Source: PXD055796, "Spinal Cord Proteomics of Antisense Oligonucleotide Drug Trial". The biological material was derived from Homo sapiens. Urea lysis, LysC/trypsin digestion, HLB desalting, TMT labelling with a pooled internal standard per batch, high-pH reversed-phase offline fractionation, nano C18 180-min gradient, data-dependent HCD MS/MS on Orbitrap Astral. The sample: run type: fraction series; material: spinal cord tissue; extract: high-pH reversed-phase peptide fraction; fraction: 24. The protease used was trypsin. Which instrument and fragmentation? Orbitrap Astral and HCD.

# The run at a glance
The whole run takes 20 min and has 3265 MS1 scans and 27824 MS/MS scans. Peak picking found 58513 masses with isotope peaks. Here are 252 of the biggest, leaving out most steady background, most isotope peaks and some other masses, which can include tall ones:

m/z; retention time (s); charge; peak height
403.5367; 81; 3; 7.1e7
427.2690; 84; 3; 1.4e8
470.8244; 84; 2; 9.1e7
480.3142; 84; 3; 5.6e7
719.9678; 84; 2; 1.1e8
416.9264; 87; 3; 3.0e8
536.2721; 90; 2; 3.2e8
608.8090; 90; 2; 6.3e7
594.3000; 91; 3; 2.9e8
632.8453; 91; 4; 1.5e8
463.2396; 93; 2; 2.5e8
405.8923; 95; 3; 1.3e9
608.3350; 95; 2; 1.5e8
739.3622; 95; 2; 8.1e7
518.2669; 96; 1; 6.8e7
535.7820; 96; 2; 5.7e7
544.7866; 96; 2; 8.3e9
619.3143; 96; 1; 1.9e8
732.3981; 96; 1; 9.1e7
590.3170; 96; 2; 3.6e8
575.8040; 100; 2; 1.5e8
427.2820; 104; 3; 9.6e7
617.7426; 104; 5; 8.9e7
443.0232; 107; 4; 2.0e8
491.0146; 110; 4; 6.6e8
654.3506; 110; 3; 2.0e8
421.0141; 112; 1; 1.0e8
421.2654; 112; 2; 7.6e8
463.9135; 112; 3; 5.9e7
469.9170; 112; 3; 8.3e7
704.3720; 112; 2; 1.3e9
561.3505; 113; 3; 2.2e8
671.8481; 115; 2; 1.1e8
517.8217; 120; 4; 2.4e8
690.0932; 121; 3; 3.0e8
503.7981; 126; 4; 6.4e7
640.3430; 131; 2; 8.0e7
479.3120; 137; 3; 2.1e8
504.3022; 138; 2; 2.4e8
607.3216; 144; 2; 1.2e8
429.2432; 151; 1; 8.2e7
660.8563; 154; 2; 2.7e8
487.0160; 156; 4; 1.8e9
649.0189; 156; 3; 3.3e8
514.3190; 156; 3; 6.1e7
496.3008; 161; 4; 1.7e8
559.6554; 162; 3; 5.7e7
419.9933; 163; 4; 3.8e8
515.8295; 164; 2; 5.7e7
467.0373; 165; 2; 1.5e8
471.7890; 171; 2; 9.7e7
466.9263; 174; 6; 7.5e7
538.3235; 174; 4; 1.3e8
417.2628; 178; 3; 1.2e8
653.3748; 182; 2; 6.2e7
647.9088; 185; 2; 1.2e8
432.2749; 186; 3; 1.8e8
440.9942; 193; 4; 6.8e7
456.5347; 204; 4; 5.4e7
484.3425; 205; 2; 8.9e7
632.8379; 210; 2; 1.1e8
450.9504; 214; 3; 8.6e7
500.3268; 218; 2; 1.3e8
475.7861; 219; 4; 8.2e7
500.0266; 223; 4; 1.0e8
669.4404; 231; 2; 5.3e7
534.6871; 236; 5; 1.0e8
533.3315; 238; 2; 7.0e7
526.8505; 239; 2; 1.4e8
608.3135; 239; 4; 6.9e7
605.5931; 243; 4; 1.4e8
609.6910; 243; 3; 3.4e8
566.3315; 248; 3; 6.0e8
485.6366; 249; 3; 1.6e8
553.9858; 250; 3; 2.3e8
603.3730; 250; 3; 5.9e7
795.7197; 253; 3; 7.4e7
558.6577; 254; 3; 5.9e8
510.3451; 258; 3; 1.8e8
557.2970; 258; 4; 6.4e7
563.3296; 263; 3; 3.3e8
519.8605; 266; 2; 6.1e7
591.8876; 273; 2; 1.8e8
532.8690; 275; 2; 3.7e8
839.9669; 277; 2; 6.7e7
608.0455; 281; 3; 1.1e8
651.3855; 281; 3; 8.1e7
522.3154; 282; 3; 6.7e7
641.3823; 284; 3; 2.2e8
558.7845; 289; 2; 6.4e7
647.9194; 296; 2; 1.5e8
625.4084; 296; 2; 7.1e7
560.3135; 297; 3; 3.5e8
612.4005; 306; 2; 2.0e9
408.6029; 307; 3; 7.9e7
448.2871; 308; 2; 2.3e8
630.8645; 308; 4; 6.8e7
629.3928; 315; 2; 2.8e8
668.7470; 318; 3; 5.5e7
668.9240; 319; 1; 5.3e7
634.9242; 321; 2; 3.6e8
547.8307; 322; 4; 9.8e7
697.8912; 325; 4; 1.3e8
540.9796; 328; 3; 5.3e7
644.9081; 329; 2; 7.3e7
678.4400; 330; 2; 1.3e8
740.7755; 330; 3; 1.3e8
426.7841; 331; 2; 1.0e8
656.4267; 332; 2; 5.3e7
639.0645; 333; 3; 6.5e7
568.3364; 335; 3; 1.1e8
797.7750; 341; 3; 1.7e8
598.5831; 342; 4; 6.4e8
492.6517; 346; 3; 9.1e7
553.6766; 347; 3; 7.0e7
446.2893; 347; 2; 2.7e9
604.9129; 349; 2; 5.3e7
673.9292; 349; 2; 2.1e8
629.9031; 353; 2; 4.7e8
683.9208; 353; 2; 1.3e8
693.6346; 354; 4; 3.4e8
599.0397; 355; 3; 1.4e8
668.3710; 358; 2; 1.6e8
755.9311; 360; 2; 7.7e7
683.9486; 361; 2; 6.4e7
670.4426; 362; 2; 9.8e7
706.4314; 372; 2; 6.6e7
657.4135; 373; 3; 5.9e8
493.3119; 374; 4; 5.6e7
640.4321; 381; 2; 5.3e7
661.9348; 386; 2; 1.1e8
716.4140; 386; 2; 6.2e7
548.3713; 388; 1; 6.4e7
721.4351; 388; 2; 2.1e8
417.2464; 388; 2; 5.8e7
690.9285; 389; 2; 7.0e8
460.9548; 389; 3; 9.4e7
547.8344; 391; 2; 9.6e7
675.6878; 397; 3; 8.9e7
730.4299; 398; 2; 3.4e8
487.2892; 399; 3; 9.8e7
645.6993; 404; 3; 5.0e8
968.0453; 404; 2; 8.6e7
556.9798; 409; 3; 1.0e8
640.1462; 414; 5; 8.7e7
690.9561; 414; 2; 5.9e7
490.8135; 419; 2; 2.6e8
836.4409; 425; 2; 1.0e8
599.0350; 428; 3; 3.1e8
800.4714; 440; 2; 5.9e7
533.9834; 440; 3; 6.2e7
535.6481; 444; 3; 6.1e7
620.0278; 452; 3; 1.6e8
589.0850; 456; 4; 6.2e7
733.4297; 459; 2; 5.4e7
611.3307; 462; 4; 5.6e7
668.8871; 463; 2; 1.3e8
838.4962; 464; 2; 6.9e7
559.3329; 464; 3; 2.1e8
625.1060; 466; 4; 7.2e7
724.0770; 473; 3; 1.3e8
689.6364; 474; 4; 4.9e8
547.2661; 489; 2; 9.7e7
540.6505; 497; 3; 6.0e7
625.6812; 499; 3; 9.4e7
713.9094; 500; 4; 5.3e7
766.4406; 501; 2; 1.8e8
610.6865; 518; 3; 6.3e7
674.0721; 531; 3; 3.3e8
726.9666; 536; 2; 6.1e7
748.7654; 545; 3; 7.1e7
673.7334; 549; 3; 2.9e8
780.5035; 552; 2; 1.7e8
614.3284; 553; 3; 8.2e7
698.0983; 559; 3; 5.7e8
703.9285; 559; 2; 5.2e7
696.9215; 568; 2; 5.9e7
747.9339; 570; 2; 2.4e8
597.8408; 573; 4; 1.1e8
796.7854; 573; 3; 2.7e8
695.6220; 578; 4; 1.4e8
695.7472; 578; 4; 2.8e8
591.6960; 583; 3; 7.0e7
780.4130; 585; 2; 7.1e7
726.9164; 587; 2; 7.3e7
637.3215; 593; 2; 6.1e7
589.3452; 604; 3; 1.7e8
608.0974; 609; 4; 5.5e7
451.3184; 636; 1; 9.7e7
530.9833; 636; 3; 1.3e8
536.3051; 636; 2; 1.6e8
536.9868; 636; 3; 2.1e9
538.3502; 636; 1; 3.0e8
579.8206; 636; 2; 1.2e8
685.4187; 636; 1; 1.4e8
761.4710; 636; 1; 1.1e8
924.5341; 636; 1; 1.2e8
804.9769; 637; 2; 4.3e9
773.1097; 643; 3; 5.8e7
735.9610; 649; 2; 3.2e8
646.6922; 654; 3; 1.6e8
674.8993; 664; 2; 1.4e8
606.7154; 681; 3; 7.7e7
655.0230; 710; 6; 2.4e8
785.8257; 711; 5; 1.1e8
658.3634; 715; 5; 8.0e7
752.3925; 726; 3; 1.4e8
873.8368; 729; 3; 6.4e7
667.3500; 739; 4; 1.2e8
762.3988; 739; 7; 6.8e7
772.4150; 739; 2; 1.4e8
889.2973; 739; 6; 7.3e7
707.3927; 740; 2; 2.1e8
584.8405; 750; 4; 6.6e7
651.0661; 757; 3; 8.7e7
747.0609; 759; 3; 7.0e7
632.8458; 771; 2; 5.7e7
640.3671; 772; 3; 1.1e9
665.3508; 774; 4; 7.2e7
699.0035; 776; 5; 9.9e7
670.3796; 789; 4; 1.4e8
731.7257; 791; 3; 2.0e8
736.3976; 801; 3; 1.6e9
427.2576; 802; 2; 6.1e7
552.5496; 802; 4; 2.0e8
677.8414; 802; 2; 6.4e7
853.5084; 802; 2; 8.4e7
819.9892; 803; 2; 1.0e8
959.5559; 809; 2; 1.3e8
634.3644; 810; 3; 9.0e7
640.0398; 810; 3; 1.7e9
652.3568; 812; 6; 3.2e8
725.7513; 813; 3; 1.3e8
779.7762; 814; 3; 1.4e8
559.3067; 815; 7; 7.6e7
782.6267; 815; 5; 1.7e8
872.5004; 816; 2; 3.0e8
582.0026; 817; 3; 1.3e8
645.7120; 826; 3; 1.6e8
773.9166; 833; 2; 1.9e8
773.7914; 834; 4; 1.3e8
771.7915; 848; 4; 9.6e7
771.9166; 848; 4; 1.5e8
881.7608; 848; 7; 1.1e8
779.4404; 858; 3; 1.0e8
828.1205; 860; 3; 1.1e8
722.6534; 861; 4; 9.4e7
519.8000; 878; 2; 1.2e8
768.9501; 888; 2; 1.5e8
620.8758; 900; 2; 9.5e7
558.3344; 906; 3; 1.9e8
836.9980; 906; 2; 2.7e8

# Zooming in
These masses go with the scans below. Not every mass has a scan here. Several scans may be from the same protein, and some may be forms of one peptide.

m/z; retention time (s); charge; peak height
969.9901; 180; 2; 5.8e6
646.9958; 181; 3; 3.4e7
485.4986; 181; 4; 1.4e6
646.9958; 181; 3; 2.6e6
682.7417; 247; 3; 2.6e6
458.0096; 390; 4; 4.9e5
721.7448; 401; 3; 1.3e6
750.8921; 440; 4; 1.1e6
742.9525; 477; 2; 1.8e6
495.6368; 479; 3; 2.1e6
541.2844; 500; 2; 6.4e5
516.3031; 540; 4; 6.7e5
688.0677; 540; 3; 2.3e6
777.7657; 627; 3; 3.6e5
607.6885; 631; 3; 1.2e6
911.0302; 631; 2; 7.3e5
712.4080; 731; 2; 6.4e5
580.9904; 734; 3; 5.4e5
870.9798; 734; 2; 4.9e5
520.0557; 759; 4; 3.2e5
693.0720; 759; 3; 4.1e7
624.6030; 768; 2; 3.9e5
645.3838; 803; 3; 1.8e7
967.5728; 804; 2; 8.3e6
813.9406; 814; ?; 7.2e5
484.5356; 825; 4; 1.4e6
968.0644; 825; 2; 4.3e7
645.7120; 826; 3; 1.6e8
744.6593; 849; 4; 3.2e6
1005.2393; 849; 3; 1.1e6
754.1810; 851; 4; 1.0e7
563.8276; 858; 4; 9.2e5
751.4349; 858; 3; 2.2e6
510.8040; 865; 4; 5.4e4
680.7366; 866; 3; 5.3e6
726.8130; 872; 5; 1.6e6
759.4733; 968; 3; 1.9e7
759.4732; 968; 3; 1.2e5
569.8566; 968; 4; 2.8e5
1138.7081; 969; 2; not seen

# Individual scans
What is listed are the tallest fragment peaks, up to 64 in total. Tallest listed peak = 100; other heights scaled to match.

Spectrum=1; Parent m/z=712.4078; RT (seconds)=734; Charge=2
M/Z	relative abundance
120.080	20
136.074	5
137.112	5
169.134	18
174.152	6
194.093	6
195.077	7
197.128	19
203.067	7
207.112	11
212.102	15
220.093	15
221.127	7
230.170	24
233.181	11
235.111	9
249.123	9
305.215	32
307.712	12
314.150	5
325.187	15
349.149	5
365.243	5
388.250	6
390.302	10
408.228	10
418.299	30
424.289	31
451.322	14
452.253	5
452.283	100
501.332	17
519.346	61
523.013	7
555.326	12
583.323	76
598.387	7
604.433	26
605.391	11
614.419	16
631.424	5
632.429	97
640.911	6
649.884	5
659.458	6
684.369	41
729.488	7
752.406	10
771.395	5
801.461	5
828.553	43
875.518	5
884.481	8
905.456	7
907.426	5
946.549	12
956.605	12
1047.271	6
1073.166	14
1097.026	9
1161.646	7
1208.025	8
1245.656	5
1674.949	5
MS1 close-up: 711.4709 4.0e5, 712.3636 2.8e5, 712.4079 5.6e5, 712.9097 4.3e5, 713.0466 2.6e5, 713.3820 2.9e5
Fragment matches:
120.08,imm(F)
203.07,y2-NH3
220.09,y2
305.22,cleaved tag
325.19,int PVQ
349.15,y3-H2O
390.30,a1
418.30,b1
501.33,b2-H2O
519.35,b2
604.43,a3
614.42,b3-H2O
632.43,b3
729.49,b4
828.55,b5
956.61,b6
Leading candidate: (+304.21)-ITIPVQTFSN
Probability correct: 0.99

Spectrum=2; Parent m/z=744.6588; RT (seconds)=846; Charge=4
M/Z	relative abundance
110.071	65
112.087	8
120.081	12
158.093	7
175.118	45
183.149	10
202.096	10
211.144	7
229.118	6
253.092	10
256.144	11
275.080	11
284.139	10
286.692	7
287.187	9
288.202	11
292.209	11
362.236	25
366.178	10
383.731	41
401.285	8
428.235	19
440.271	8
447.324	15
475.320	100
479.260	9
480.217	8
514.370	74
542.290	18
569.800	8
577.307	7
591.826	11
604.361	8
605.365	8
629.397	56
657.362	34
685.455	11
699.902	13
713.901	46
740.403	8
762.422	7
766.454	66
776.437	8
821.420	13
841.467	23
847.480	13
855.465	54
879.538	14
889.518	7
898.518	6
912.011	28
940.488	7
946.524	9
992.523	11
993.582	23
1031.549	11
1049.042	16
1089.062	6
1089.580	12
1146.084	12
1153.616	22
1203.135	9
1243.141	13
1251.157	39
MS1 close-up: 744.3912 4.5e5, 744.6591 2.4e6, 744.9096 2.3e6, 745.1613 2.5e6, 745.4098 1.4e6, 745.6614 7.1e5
Fragment matches:
110.07,imm(H)
112.09,imm(R-NH3)
158.09,y1-NH3
175.12,y1
183.15,int IP-CO
211.14,int IP
229.12,int DI
253.09,int HD
256.14,int PW-CO
275.08,int C(+57.02)N
284.14,int PW
288.20,y2
362.24,b1
366.18,int LHD
383.73,y6²⁺
401.29,y3
440.27,y7²⁺
447.32,a2
475.32,b2
479.26,int LHDI
480.22,int NLHD
514.37,y4
577.31,y9²⁺
629.40,y5
657.36,b9²⁺
685.46,b4
713.90,b10²⁺
740.40,prec-NH3⁴⁺
762.42,b11²⁺
766.45,y6
821.42,b18³⁺
855.47,b12²⁺
879.54,y7
912.01,b13²⁺
993.58,y8
1031.55,y16²⁺
1049.04,b15²⁺
1089.06,y17²⁺
1146.08,y18²⁺
1153.62,y9
1251.16,y20²⁺
Leading candidate: (+304.21)-GIPLNDQDRIPWLC(+57.02)NLHDILLR
Probability correct: 0.99

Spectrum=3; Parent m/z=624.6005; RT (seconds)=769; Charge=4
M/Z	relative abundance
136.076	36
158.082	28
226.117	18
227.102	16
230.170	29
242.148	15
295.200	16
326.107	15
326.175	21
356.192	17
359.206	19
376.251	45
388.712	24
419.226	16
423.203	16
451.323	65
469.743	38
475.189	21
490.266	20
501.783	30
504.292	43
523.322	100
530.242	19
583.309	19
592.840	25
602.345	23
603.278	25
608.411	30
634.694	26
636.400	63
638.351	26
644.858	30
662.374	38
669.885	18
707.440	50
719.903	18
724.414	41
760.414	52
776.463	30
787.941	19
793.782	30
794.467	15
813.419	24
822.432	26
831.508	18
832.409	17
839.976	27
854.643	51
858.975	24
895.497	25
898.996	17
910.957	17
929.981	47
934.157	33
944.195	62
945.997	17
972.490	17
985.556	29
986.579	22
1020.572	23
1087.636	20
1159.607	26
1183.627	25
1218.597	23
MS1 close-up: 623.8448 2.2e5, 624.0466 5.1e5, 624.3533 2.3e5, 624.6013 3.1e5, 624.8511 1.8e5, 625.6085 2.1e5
Fragment matches: -
Leading candidate: unassigned

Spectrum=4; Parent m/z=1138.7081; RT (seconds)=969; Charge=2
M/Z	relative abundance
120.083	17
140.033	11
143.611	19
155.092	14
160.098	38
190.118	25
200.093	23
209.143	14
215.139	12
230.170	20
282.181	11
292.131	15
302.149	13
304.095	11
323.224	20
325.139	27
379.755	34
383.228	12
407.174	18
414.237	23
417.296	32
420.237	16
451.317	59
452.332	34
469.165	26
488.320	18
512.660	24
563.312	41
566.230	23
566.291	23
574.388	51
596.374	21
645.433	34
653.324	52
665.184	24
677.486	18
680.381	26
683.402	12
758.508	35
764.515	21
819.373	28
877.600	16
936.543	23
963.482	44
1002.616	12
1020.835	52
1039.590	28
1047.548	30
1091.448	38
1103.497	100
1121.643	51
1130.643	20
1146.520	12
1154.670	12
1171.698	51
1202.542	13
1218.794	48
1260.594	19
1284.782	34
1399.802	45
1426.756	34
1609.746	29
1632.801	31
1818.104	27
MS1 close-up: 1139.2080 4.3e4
Fragment matches:
451.32,y1
574.39,b3
677.49,y3
758.51,b5
764.52,y4
877.60,y5
1154.67,b9-NH3
1171.70,b9
1218.79,y8
1284.78,b10
1399.80,b11
Leading candidate: (+304.21)-IGVAIGDQILDLSIIK(+304.21)
Probability correct: 0.99

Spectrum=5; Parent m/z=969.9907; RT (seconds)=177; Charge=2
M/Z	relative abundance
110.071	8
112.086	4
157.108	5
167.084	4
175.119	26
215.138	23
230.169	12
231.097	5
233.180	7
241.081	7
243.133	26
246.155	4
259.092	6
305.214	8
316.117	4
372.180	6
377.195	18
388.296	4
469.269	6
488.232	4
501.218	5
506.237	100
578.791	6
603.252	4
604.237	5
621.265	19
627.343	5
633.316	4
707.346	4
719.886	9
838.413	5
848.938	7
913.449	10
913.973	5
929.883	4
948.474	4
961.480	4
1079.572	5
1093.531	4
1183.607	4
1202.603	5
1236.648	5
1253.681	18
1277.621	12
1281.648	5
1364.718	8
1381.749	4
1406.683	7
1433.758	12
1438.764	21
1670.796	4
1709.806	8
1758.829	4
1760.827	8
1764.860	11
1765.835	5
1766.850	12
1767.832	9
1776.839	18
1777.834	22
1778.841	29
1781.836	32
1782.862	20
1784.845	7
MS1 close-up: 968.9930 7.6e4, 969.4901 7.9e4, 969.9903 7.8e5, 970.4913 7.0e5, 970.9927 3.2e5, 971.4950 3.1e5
Fragment matches:
112.09,imm(R-NH3)
157.11,y1-H2O
175.12,y1
215.14,a2
231.10,int EE-CO
241.08,int EE-H2O
243.13,b2
246.16,y2
259.09,int EE
305.21,cleaved tag
372.18,b3
377.20,y3
488.23,y4-H2O
501.22,b4
506.24,y4
603.25,y5-H2O
604.24,y5-NH3
621.27,y5
627.34,y8²⁺
719.89,y10²⁺
838.41,b12-H2O²⁺
848.94,y12²⁺
913.45,y13²⁺
961.48,prec-NH3²⁺
1236.65,y8-NH3
1253.68,y8
1364.72,y9-NH3
1381.75,y9
1433.76,b10
1438.76,y10
1764.86,b13
Leading candidate: LEEEGQSLK(+304.21)DEMAR
Probability correct: 0.99

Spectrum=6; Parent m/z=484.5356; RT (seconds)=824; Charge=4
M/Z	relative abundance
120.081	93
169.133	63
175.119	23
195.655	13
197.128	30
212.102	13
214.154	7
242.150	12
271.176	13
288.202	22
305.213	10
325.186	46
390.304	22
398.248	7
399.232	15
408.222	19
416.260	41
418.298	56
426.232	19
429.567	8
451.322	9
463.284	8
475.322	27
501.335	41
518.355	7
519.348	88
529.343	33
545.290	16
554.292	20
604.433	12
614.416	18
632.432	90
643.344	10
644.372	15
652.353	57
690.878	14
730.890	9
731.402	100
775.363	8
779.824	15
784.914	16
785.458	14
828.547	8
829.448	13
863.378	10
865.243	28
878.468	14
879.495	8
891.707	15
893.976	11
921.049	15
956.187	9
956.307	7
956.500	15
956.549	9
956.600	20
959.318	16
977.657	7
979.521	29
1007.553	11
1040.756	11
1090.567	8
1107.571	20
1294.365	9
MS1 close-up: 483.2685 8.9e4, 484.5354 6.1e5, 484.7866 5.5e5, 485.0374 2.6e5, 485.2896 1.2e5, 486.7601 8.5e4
Against scan 1, the neutral mass is about 511.31 Da heavier. Recurring here: scan 1's b1, b2, b3, b5 and b6. Moved by the same mass: that scan's y2 to 731.40 (y6 here).
Fragment matches:
120.08,imm(F)
169.13,int PV-CO
175.12,y1
197.13,int PV
214.15,int LQ-CO
242.15,int LQ
271.18,y2-NH3
288.20,y2
305.21,cleaved tag
325.19,int PVQ
390.30,a1
398.25,y3-H2O
399.23,y3-NH3
416.26,y3
418.30,b1
426.23,int PVQT
501.34,b2-H2O
519.35,b2
529.34,y4
545.29,y9-H2O²⁺
554.29,y9²⁺
604.43,a3
614.42,b3-H2O
632.43,b3
643.34,y11-H2O²⁺
644.37,y5
652.35,y11²⁺
731.40,y6
828.55,b5
878.47,y7
956.60,b6
979.52,y8
1107.57,y9
Leading candidate: (+304.21)-ITIPVQTFSN(+0.98)LQIR
Probability correct: 0.99

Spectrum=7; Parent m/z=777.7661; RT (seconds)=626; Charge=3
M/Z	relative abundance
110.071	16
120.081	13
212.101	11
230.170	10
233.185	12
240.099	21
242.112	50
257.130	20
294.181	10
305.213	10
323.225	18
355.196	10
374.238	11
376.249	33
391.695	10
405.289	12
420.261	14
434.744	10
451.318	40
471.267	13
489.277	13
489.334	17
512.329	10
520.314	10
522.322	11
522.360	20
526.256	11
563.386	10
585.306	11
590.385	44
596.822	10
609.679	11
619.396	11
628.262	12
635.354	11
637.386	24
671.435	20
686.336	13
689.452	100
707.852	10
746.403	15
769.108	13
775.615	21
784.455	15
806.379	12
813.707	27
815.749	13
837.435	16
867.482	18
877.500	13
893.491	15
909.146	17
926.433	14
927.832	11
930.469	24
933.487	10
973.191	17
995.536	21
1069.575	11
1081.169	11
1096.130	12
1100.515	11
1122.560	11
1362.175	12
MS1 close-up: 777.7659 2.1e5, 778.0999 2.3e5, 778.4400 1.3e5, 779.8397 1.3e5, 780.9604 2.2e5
Fragment matches: -
Leading candidate: no confident match

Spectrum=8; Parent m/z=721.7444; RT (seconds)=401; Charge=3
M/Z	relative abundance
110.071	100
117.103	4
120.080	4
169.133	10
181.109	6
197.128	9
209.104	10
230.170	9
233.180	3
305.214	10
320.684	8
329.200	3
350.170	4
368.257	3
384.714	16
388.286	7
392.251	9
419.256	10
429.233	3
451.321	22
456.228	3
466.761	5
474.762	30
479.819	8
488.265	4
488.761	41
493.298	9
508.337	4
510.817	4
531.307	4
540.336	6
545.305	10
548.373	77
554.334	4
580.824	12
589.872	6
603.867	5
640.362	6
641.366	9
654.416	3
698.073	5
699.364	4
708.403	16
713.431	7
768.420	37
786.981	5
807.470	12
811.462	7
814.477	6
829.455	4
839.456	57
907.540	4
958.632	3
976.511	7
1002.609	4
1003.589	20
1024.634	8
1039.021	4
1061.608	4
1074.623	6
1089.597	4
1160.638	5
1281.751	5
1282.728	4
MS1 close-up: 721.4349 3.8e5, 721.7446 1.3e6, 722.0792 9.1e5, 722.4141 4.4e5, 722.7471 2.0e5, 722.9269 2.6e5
Fragment matches:
110.07,imm(H)
120.08,imm(F)
169.13,int PV-CO
181.11,int AH-CO
197.13,int PV
209.10,int AH
305.21,cleaved tag
392.25,b1
451.32,y1
456.23,int PVVC(+57.02)
488.76,b6²⁺
493.30,b2
545.31,b7²⁺
548.37,y2
580.82,b8²⁺
640.36,b3
708.40,y3
768.42,b4
807.47,y4
811.46,a5
839.46,b5
976.51,b6
1003.59,y6
1061.61,a7
1074.62,y7
1089.60,b7
1160.64,b8
Leading candidate: (+304.21)-STFQAHLAPVVC(+57.02)PK(+304.21)
Probability correct: 0.99

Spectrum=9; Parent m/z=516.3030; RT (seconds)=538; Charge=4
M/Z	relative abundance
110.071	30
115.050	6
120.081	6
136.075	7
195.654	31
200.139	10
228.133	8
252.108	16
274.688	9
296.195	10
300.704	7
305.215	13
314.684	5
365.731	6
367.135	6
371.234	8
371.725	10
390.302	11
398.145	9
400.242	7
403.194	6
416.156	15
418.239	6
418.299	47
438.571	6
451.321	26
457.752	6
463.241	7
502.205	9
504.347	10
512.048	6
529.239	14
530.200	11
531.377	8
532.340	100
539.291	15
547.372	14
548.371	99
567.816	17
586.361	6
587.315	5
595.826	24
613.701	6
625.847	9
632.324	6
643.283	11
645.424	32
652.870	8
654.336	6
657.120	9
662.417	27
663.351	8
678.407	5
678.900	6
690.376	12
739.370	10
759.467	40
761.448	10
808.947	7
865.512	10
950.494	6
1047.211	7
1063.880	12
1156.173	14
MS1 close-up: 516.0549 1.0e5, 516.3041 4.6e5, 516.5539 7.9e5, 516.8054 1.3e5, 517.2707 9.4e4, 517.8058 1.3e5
Fragment matches:
110.07,imm(H)
136.08,imm(Y)
200.14,int NL-CO
228.13,int NL
252.11,int HN
274.69,y2²⁺
305.22,cleaved tag
367.14,int DHN
390.30,a1
400.24,y4²⁺
416.16,int YDH
418.30,b1
451.32,y1
457.75,y5²⁺
504.35,a2
512.05,prec-NH3⁴⁺
529.24,int IYDH
530.20,int YDHN
532.34,b2
539.29,y6²⁺
548.37,y2
587.32,y7-NH3²⁺
595.83,y7²⁺
645.42,b3
662.42,y3
759.47,b4
Leading candidate: (+304.21)-INLNLIYDHNPK(+304.21)
Probability correct: 0.99

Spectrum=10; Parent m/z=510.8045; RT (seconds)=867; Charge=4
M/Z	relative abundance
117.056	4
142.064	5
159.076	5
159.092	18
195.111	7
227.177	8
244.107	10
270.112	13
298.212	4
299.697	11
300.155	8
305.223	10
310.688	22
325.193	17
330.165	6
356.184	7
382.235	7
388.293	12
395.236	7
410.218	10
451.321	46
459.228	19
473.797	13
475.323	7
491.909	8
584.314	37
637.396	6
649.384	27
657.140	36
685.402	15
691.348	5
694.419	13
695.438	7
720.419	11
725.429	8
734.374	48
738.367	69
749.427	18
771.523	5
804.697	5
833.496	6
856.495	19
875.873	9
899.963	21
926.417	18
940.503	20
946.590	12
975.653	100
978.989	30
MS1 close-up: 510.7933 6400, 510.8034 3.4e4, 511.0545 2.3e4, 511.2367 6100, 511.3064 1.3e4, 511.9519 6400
Fragment matches:
159.09,imm(W)
310.69,y2-NH3²⁺
451.32,y1
637.40,y2
649.38,b4
694.42,y3
720.42,b5
833.50,b6
946.59,b7
Leading candidate: (+304.21)-STVGALLASELGWK(+304.21)
Probability correct: 0.99

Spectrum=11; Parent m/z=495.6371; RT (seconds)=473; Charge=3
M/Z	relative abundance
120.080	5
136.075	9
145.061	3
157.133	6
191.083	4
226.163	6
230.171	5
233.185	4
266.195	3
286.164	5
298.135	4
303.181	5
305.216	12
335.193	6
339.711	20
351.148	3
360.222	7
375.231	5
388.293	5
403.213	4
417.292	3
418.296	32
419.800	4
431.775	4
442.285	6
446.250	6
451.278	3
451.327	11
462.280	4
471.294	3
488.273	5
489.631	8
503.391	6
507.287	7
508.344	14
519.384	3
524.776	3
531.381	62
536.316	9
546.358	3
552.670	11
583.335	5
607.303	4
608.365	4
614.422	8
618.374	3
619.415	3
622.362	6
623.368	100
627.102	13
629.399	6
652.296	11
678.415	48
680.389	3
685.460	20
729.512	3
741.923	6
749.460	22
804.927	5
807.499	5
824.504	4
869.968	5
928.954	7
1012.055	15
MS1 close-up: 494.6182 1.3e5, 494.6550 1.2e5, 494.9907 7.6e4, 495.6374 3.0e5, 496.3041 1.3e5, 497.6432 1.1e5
Fragment matches:
226.16,y1²⁺
305.22,cleaved tag
360.22,y4-NH3²⁺
418.30,b1
451.33,y1
489.63,prec-H2O³⁺
503.39,a2
508.34,y2
531.38,b2
614.42,b3-CH4SO
623.37,y3
678.42,b3
685.46,b4-CH4SO
749.46,b4
807.50,y5
Leading candidate: (+304.21)-ILM(+15.99)AIN(+0.98)GK(+304.21)
Probability correct: 0.99

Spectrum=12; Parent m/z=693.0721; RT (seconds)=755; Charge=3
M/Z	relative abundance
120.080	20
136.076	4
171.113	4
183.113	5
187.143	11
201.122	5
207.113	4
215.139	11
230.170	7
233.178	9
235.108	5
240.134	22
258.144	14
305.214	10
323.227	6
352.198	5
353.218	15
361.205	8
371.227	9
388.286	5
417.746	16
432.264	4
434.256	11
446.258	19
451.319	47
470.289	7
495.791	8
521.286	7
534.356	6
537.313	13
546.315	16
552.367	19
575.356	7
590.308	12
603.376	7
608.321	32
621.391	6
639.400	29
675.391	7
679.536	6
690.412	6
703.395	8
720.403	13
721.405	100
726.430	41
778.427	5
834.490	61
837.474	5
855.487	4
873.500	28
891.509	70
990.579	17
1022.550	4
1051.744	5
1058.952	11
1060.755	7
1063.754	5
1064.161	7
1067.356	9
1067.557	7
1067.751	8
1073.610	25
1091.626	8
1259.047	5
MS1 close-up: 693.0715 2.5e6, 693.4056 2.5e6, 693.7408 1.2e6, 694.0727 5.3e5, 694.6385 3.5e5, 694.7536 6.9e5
Fragment matches:
120.08,imm(F)
171.11,int IG
183.11,int SI-H2O
187.14,int TL-CO
201.12,int SI
207.11,int FS-CO
215.14,int TL
235.11,int FS
240.13,int GVT-H2O
258.14,int GVT
305.21,cleaved tag
371.23,int SIIG
434.26,b1
451.32,y1
521.29,b2
534.36,y2-H2O
552.37,y2
590.31,b3-H2O
608.32,b3
621.39,y3-H2O
639.40,y3
703.40,b4-H2O
721.41,b4
726.43,y4
834.49,b5
855.49,y5-H2O
873.50,y5
891.51,b6
990.58,b7
1073.61,b8-H2O
1091.63,b8
Leading candidate: (+304.21)-ESSIIGVTLFSSTK(+304.21)
Probability correct: 0.99

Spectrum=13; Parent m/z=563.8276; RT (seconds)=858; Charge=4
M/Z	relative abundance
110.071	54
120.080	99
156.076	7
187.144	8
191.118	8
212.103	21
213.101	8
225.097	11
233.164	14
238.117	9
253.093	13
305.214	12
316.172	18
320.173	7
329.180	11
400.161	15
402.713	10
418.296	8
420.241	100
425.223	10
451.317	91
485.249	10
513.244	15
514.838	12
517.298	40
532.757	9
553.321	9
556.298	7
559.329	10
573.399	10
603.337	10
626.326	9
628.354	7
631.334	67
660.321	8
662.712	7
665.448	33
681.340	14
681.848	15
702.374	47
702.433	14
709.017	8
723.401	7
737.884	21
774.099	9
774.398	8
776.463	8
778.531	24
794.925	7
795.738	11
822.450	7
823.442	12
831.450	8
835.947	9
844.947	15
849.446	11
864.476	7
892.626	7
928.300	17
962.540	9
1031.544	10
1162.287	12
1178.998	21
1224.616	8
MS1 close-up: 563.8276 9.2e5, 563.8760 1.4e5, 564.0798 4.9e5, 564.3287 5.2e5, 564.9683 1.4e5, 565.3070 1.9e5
Fragment matches:
110.07,imm(H)
120.08,imm(F)
212.10,int PN
225.10,int DH-CO
253.09,int DH
305.21,cleaved tag
400.16,int FDH
420.24,b1
451.32,y1
513.24,int LFDH
514.84,y6²⁺
517.30,b2
559.33,prec-H2O⁴⁺
603.34,a3
631.33,b3
665.45,y3
681.34,b9²⁺
681.85,b9²⁺ 13C
702.37,b4
702.43,y9²⁺
737.88,b10²⁺
778.53,y4
835.95,b12-H2O²⁺
844.95,b12²⁺
849.45,b5
1224.62,b8
Leading candidate: (+304.21)-DPNAFLFDHLLTLK(+304.21)
Probability correct: 0.99

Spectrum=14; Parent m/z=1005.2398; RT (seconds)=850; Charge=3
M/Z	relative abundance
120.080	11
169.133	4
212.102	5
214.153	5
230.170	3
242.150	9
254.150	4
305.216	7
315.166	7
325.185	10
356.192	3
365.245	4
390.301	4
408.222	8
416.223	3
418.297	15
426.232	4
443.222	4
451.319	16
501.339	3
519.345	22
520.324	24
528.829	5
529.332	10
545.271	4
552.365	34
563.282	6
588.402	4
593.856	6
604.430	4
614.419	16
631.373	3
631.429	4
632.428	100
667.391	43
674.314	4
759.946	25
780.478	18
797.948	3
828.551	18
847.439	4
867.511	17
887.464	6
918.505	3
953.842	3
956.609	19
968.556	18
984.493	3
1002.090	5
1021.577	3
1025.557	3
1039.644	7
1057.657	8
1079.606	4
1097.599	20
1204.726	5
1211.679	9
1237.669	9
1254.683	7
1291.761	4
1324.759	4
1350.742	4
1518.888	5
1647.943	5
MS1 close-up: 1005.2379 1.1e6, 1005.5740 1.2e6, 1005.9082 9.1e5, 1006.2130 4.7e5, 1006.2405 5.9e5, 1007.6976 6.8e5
Compared with scan 6, the neutral mass is about 1078.58 Da heavier. Recurring here: scan 6's b1, b2, b3, b5 and b6.
Fragment matches:
120.08,imm(F)
214.15,int LQ-CO
242.15,int LQ
305.22,cleaved tag
315.17,int SNL
325.19,int PVQ
356.19,int NLQ
390.30,a1
418.30,b1
426.23,int PVQT
443.22,int SNLQ
451.32,y1
501.34,b2-H2O
519.35,b2
552.37,y2
604.43,a3
614.42,b3-H2O
632.43,b3
667.39,y3
780.48,y4
828.55,b5
867.51,y5
956.61,b6
968.56,y6
1039.64,b7-H2O
1057.66,b7
1097.60,y7
1204.73,b8
1237.67,y8-NH3
1254.68,y8
1291.76,b9
1350.74,y9-NH3
1518.89,b11
Leading candidate: (+304.21)-ITIPVQTFSNLQIR(+0.98)ETSLDTK(+304.21)
Probability correct: 0.90

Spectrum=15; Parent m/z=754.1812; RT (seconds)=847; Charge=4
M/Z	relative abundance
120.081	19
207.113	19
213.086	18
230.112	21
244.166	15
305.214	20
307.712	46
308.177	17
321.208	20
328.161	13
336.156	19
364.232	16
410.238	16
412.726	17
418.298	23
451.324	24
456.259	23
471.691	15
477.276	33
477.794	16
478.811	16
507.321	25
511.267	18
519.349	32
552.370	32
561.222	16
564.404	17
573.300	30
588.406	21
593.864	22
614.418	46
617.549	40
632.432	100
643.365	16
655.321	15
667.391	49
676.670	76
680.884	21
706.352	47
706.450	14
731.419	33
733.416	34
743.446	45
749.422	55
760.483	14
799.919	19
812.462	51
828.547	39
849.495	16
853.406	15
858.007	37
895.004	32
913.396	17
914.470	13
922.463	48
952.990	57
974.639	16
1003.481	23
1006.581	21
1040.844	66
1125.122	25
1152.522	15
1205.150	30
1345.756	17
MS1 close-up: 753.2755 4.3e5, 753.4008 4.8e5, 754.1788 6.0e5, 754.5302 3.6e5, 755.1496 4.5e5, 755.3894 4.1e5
The same neutral mass as scan 14, in a different charge state and at about the same time. A modification may sit on another residue here, which would move the fragments between the two sites. Recurring here: that scan's b1, b2, b3, b5, y1, y2 and y3.
Fragment matches:
120.08,imm(F)
305.21,cleaved tag
336.16,int TFS
418.30,b1
451.32,y1
456.26,y9³⁺
519.35,b2
552.37,y2
573.30,int PVQTF
614.42,b3-H2O
632.43,b3
667.39,y3
828.55,b5
849.50,y5-H2O
Leading candidate: (+304.21)-ITIPVQTFSN(+0.98)LQIRETSLDTK(+304.21)
Probability correct: 0.60
Alternatives: (+304.21)-ITIPVQTFSNLQ(+0.98)IRETSLDTK(+304.21), probability 0.15

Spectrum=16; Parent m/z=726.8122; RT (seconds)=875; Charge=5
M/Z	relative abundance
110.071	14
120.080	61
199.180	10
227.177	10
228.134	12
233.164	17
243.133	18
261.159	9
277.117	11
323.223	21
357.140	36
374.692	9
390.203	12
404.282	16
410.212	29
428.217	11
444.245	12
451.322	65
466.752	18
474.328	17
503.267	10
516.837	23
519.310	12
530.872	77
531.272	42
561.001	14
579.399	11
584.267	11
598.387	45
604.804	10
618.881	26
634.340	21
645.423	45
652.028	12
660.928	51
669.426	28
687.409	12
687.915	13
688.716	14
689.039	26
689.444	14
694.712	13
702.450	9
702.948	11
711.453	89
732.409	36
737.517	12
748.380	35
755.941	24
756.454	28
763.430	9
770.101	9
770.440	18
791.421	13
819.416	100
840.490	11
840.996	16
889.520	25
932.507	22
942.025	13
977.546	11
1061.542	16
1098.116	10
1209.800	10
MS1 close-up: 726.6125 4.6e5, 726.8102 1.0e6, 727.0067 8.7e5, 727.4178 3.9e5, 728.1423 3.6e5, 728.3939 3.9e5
Fragment matches:
120.08,imm(F)
228.13,int VAG
357.14,int PGSD
451.32,y1
474.33,b3²⁺
530.87,b4²⁺
579.40,b5²⁺
598.39,y2
660.93,b6²⁺
669.43,y3
702.45,b7-H2O²⁺
702.95,b7-H2O²⁺ 13C
711.45,b7²⁺
737.52,b1
756.45,y4
889.52,b11²⁺
Leading candidate: (+304.21)-K(+304.21)PLLPYTPGSDVAGVIEAVGDNASAFK(+304.21) selected as M+1
Probability correct: 0.90

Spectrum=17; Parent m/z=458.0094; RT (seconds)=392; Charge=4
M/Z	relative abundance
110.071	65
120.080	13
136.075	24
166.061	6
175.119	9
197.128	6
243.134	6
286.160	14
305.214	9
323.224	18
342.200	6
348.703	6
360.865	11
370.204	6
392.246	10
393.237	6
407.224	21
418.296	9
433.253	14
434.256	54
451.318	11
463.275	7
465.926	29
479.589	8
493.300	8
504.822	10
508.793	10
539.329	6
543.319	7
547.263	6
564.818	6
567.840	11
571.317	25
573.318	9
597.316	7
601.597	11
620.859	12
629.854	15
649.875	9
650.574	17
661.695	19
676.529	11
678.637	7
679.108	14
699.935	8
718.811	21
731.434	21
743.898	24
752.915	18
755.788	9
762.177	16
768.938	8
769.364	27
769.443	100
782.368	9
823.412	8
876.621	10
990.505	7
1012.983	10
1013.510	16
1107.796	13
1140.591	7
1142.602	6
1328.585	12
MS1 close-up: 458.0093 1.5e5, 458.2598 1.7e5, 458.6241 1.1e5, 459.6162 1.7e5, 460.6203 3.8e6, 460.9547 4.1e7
Fragment matches:
110.07,imm(H)
175.12,y1
286.16,b2²⁺
305.21,cleaved tag
407.22,b4²⁺
434.26,b1
465.93,y11³⁺
508.79,y8²⁺
543.32,a2
571.32,b2
573.32,y9²⁺
620.86,y10-H2O²⁺
629.85,y10²⁺
731.43,y6
Leading candidate: (+304.21)-EHLEERLLQTTR
Probability correct: 0.99

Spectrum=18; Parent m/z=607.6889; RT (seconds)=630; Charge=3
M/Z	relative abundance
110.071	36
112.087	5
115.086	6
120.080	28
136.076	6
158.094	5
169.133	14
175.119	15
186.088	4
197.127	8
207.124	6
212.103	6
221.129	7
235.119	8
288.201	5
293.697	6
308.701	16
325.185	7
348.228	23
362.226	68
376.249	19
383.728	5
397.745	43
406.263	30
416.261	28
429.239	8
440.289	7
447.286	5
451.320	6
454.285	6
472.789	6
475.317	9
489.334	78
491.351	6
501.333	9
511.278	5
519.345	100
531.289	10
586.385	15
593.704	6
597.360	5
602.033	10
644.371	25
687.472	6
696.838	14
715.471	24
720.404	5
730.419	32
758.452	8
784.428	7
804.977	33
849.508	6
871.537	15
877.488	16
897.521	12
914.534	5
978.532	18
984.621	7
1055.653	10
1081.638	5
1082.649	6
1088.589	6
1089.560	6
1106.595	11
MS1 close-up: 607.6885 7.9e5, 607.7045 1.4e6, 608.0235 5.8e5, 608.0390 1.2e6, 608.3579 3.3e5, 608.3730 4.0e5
Relative to scan 6, this peptide measures about 114.07 Da lighter. Shared peaks include scan 6's y1, y2 and y3.
Fragment matches:
112.09,imm(R-NH3)
120.08,imm(F)
158.09,y1-NH3
175.12,y1
288.20,y2
325.19,int PVQ
406.26,b1
416.26,y3
491.35,a2
501.33,b2-H2O
519.35,b2
687.47,a4
715.47,b4
730.42,y6
877.49,y7
978.53,y8
1088.59,y9-H2O
1089.56,y9-NH3
1106.60,y9
Leading candidate: (+304.21)-TIPVQTFSNLQIR
Probability correct: 0.99

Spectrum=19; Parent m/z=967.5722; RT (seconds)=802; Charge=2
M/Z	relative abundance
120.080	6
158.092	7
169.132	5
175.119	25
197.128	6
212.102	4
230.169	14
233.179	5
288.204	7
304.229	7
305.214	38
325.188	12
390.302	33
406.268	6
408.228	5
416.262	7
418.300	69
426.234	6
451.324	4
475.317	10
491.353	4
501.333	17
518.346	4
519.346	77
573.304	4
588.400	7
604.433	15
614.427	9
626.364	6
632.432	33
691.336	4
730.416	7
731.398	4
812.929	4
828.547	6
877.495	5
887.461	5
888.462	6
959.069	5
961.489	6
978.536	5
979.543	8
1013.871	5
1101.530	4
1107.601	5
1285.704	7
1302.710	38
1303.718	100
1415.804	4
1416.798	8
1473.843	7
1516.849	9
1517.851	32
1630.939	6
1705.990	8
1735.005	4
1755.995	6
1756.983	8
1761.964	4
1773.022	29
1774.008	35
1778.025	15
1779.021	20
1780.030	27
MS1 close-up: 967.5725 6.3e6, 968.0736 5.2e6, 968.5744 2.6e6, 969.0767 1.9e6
Against scan 6, this peptide measures about 0.98 Da lighter. Shared peaks include scan 6's b1, b2, b3, b5, y1, y2 and y3. Moved by the same mass: that scan's y6 to 730.42, y7 to 877.50, y8 to 978.54.
Fragment matches:
120.08,imm(F)
158.09,y1-NH3
169.13,int PV-CO
175.12,y1
197.13,int PV
288.20,y2
305.21,cleaved tag
325.19,int PVQ
390.30,a1
416.26,y3
418.30,b1
426.23,int PVQT
491.35,a2
501.33,b2-H2O
519.35,b2
573.30,int PVQTF
604.43,a3
614.43,b3-H2O
626.36,y5-NH3
632.43,b3
730.42,y6
828.55,b5
877.50,y7
959.07,prec-NH3²⁺
978.54,y8
1285.70,y11-NH3
1302.71,y11
1415.80,y12
1516.85,y13
Leading candidate: (+304.21)-ITIPVQTFSNLQIR
Probability correct: 0.99

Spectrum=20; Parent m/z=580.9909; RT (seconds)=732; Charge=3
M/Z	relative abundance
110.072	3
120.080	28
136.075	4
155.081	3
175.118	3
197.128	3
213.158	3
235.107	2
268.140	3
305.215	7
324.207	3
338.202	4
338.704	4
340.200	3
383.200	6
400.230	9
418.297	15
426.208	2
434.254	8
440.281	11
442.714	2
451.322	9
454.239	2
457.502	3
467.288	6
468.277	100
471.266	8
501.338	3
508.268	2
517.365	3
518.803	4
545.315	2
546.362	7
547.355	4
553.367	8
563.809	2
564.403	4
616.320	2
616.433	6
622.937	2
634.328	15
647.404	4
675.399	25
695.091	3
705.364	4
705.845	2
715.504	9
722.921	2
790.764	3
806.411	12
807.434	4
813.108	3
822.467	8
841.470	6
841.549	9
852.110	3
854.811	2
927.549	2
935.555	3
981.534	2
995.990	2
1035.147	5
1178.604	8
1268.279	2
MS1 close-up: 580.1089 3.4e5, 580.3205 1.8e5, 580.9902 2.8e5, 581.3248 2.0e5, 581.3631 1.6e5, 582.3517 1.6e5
Fragment matches:
120.08,imm(F)
136.08,imm(Y)
175.12,y1
305.22,cleaved tag
383.20,y4-NH3
400.23,y4
418.30,b1
454.24,y5-NH3
471.27,y5
546.36,b2
634.33,y6
647.40,a3
675.40,b3
705.36,y7
806.41,y8
822.47,b4
935.56,b5
Leading candidate: (+304.21)-LQEFLTAYAPGAR
Probability correct: 0.99

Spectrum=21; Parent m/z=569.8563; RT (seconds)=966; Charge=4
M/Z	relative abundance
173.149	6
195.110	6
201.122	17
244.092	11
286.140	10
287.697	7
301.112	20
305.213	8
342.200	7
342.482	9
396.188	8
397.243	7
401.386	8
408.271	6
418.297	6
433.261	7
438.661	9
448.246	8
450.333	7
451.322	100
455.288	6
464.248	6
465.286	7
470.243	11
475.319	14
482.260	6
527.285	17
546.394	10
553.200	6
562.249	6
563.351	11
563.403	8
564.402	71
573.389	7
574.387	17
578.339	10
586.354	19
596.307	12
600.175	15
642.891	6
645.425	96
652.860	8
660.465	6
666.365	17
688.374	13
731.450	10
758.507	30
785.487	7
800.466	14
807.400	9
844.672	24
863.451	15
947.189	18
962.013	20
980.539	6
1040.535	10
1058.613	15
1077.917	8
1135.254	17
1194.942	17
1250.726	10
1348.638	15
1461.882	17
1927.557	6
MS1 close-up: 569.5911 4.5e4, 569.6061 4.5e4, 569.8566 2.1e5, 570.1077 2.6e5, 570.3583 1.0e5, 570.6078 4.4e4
Same neutral mass as scan 4, in a different charge state and at about the same time. Shared peaks include scan 4's b3, b5 and y1.
Fragment matches:
201.12,int LS
244.09,int DQ
286.14,int IGD
301.11,int GDQ
305.21,cleaved tag
342.20,int ILD
418.30,b1
451.32,y1
455.29,int ILDL
475.32,b2
546.39,a3
564.40,y2
574.39,b3
645.43,b4
660.47,y3-NH3
731.45,y10²⁺
758.51,b5
1058.61,b8
1461.88,y10
Leading candidate: (+304.21)-IGVAIGDQILDLSIIK(+304.21)
Probability correct: 0.99

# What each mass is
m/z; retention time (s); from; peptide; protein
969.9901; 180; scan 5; LEEEGQSLK(+304.21)DEMAR; GFAP
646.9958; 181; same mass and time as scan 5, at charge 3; LEEEGQSLK(+304.21)DEMAR; GFAP
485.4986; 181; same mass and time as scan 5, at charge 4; LEEEGQSLK(+304.21)DEMAR; GFAP
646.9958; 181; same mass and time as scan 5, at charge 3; LEEEGQSLK(+304.21)DEMAR; GFAP
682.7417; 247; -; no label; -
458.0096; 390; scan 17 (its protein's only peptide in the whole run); (+304.21)-EHLEERLLQTTR; LMNTD2 (rests on one peptide)
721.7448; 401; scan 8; (+304.21)-STFQAHLAPVVC(+57.02)PK(+304.21); IMPACT
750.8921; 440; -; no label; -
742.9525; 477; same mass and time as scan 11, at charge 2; (+304.21)-ILM(+15.99)AIN(+0.98)GK(+304.21); PGRMC1
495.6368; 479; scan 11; (+304.21)-ILM(+15.99)AIN(+0.98)GK(+304.21); PGRMC1
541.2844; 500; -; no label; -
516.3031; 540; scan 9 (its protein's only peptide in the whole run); (+304.21)-INLNLIYDHNPK(+304.21); ELP1 (rests on one peptide)
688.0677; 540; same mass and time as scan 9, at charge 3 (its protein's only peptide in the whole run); (+304.21)-INLNLIYDHNPK(+304.21); ELP1 (rests on one peptide)
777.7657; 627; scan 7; no label; -
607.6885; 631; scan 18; (+304.21)-TIPVQTFSNLQIR; GFAP
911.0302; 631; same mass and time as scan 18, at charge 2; (+304.21)-TIPVQTFSNLQIR; GFAP
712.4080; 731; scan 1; (+304.21)-ITIPVQTFSN; GFAP
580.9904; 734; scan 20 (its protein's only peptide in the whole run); (+304.21)-LQEFLTAYAPGAR; MAST3 (rests on one peptide)
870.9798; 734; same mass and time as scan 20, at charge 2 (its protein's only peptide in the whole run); (+304.21)-LQEFLTAYAPGAR; MAST3 (rests on one peptide)
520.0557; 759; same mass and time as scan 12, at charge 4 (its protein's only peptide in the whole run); (+304.21)-ESSIIGVTLFSSTK(+304.21); CRYZ (rests on one peptide)
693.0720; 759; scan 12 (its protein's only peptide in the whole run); (+304.21)-ESSIIGVTLFSSTK(+304.21); CRYZ (rests on one peptide)
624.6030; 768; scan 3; no label; -
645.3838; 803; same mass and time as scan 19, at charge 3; (+304.21)-ITIPVQTFSNLQIR; GFAP
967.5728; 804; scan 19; (+304.21)-ITIPVQTFSNLQIR; GFAP
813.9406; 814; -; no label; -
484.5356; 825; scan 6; (+304.21)-ITIPVQTFSN(+0.98)LQIR; GFAP
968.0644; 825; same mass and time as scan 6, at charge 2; (+304.21)-ITIPVQTFSN(+0.98)LQIR; GFAP
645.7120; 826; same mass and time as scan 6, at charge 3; (+304.21)-ITIPVQTFSN(+0.98)LQIR; GFAP
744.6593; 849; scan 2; (+304.21)-GIPLNDQDRIPWLC(+57.02)NLHDILLR; IDNK
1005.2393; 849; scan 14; (+304.21)-ITIPVQTFSNLQIR(+0.98)ETSLDTK(+304.21); GFAP
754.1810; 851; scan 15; (+304.21)-ITIPVQTFSN(+0.98)LQIRETSLDTK(+304.21) (uncertain); GFAP, if the peptide is right
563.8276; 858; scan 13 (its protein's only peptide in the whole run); (+304.21)-DPNAFLFDHLLTLK(+304.21); EIF3M (rests on one peptide)
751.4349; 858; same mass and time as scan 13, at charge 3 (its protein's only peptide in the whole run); (+304.21)-DPNAFLFDHLLTLK(+304.21); EIF3M (rests on one peptide)
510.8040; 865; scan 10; (+304.21)-STVGALLASELGWK(+304.21); IDNK
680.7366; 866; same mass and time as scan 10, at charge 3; (+304.21)-STVGALLASELGWK(+304.21); IDNK
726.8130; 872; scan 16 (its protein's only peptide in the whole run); (+304.21)-K(+304.21)PLLPYTPGSDVAGVIEAVGDNASAFK(+304.21) selected as M+1; CRYZ (rests on one peptide)
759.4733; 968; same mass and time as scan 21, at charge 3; (+304.21)-IGVAIGDQILDLSIIK(+304.21); FAH
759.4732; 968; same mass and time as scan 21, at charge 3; (+304.21)-IGVAIGDQILDLSIIK(+304.21); FAH
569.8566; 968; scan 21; (+304.21)-IGVAIGDQILDLSIIK(+304.21); FAH
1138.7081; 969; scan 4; (+304.21)-IGVAIGDQILDLSIIK(+304.21); FAH

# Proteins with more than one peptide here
- Scans 1, 5, 6, 14, 18 and 19: 5 peptides of Glial fibrillary acidic protein (GFAP, P14136). These scans cover residues 331-344 and 377-397 of its 432 residues. Scan 15 may belong here too.
- Scans 2 and 10: 2 peptides of Probable gluconokinase (IDNK, Q5T6J7). These scans cover residues 18-31 and 50-71 of its 187 residues.
- Scans 12 and 16: 2 peptides of Quinone oxidoreductase (CRYZ, Q08257). These scans cover residues 62-88 and 263-276 of its 329 residues.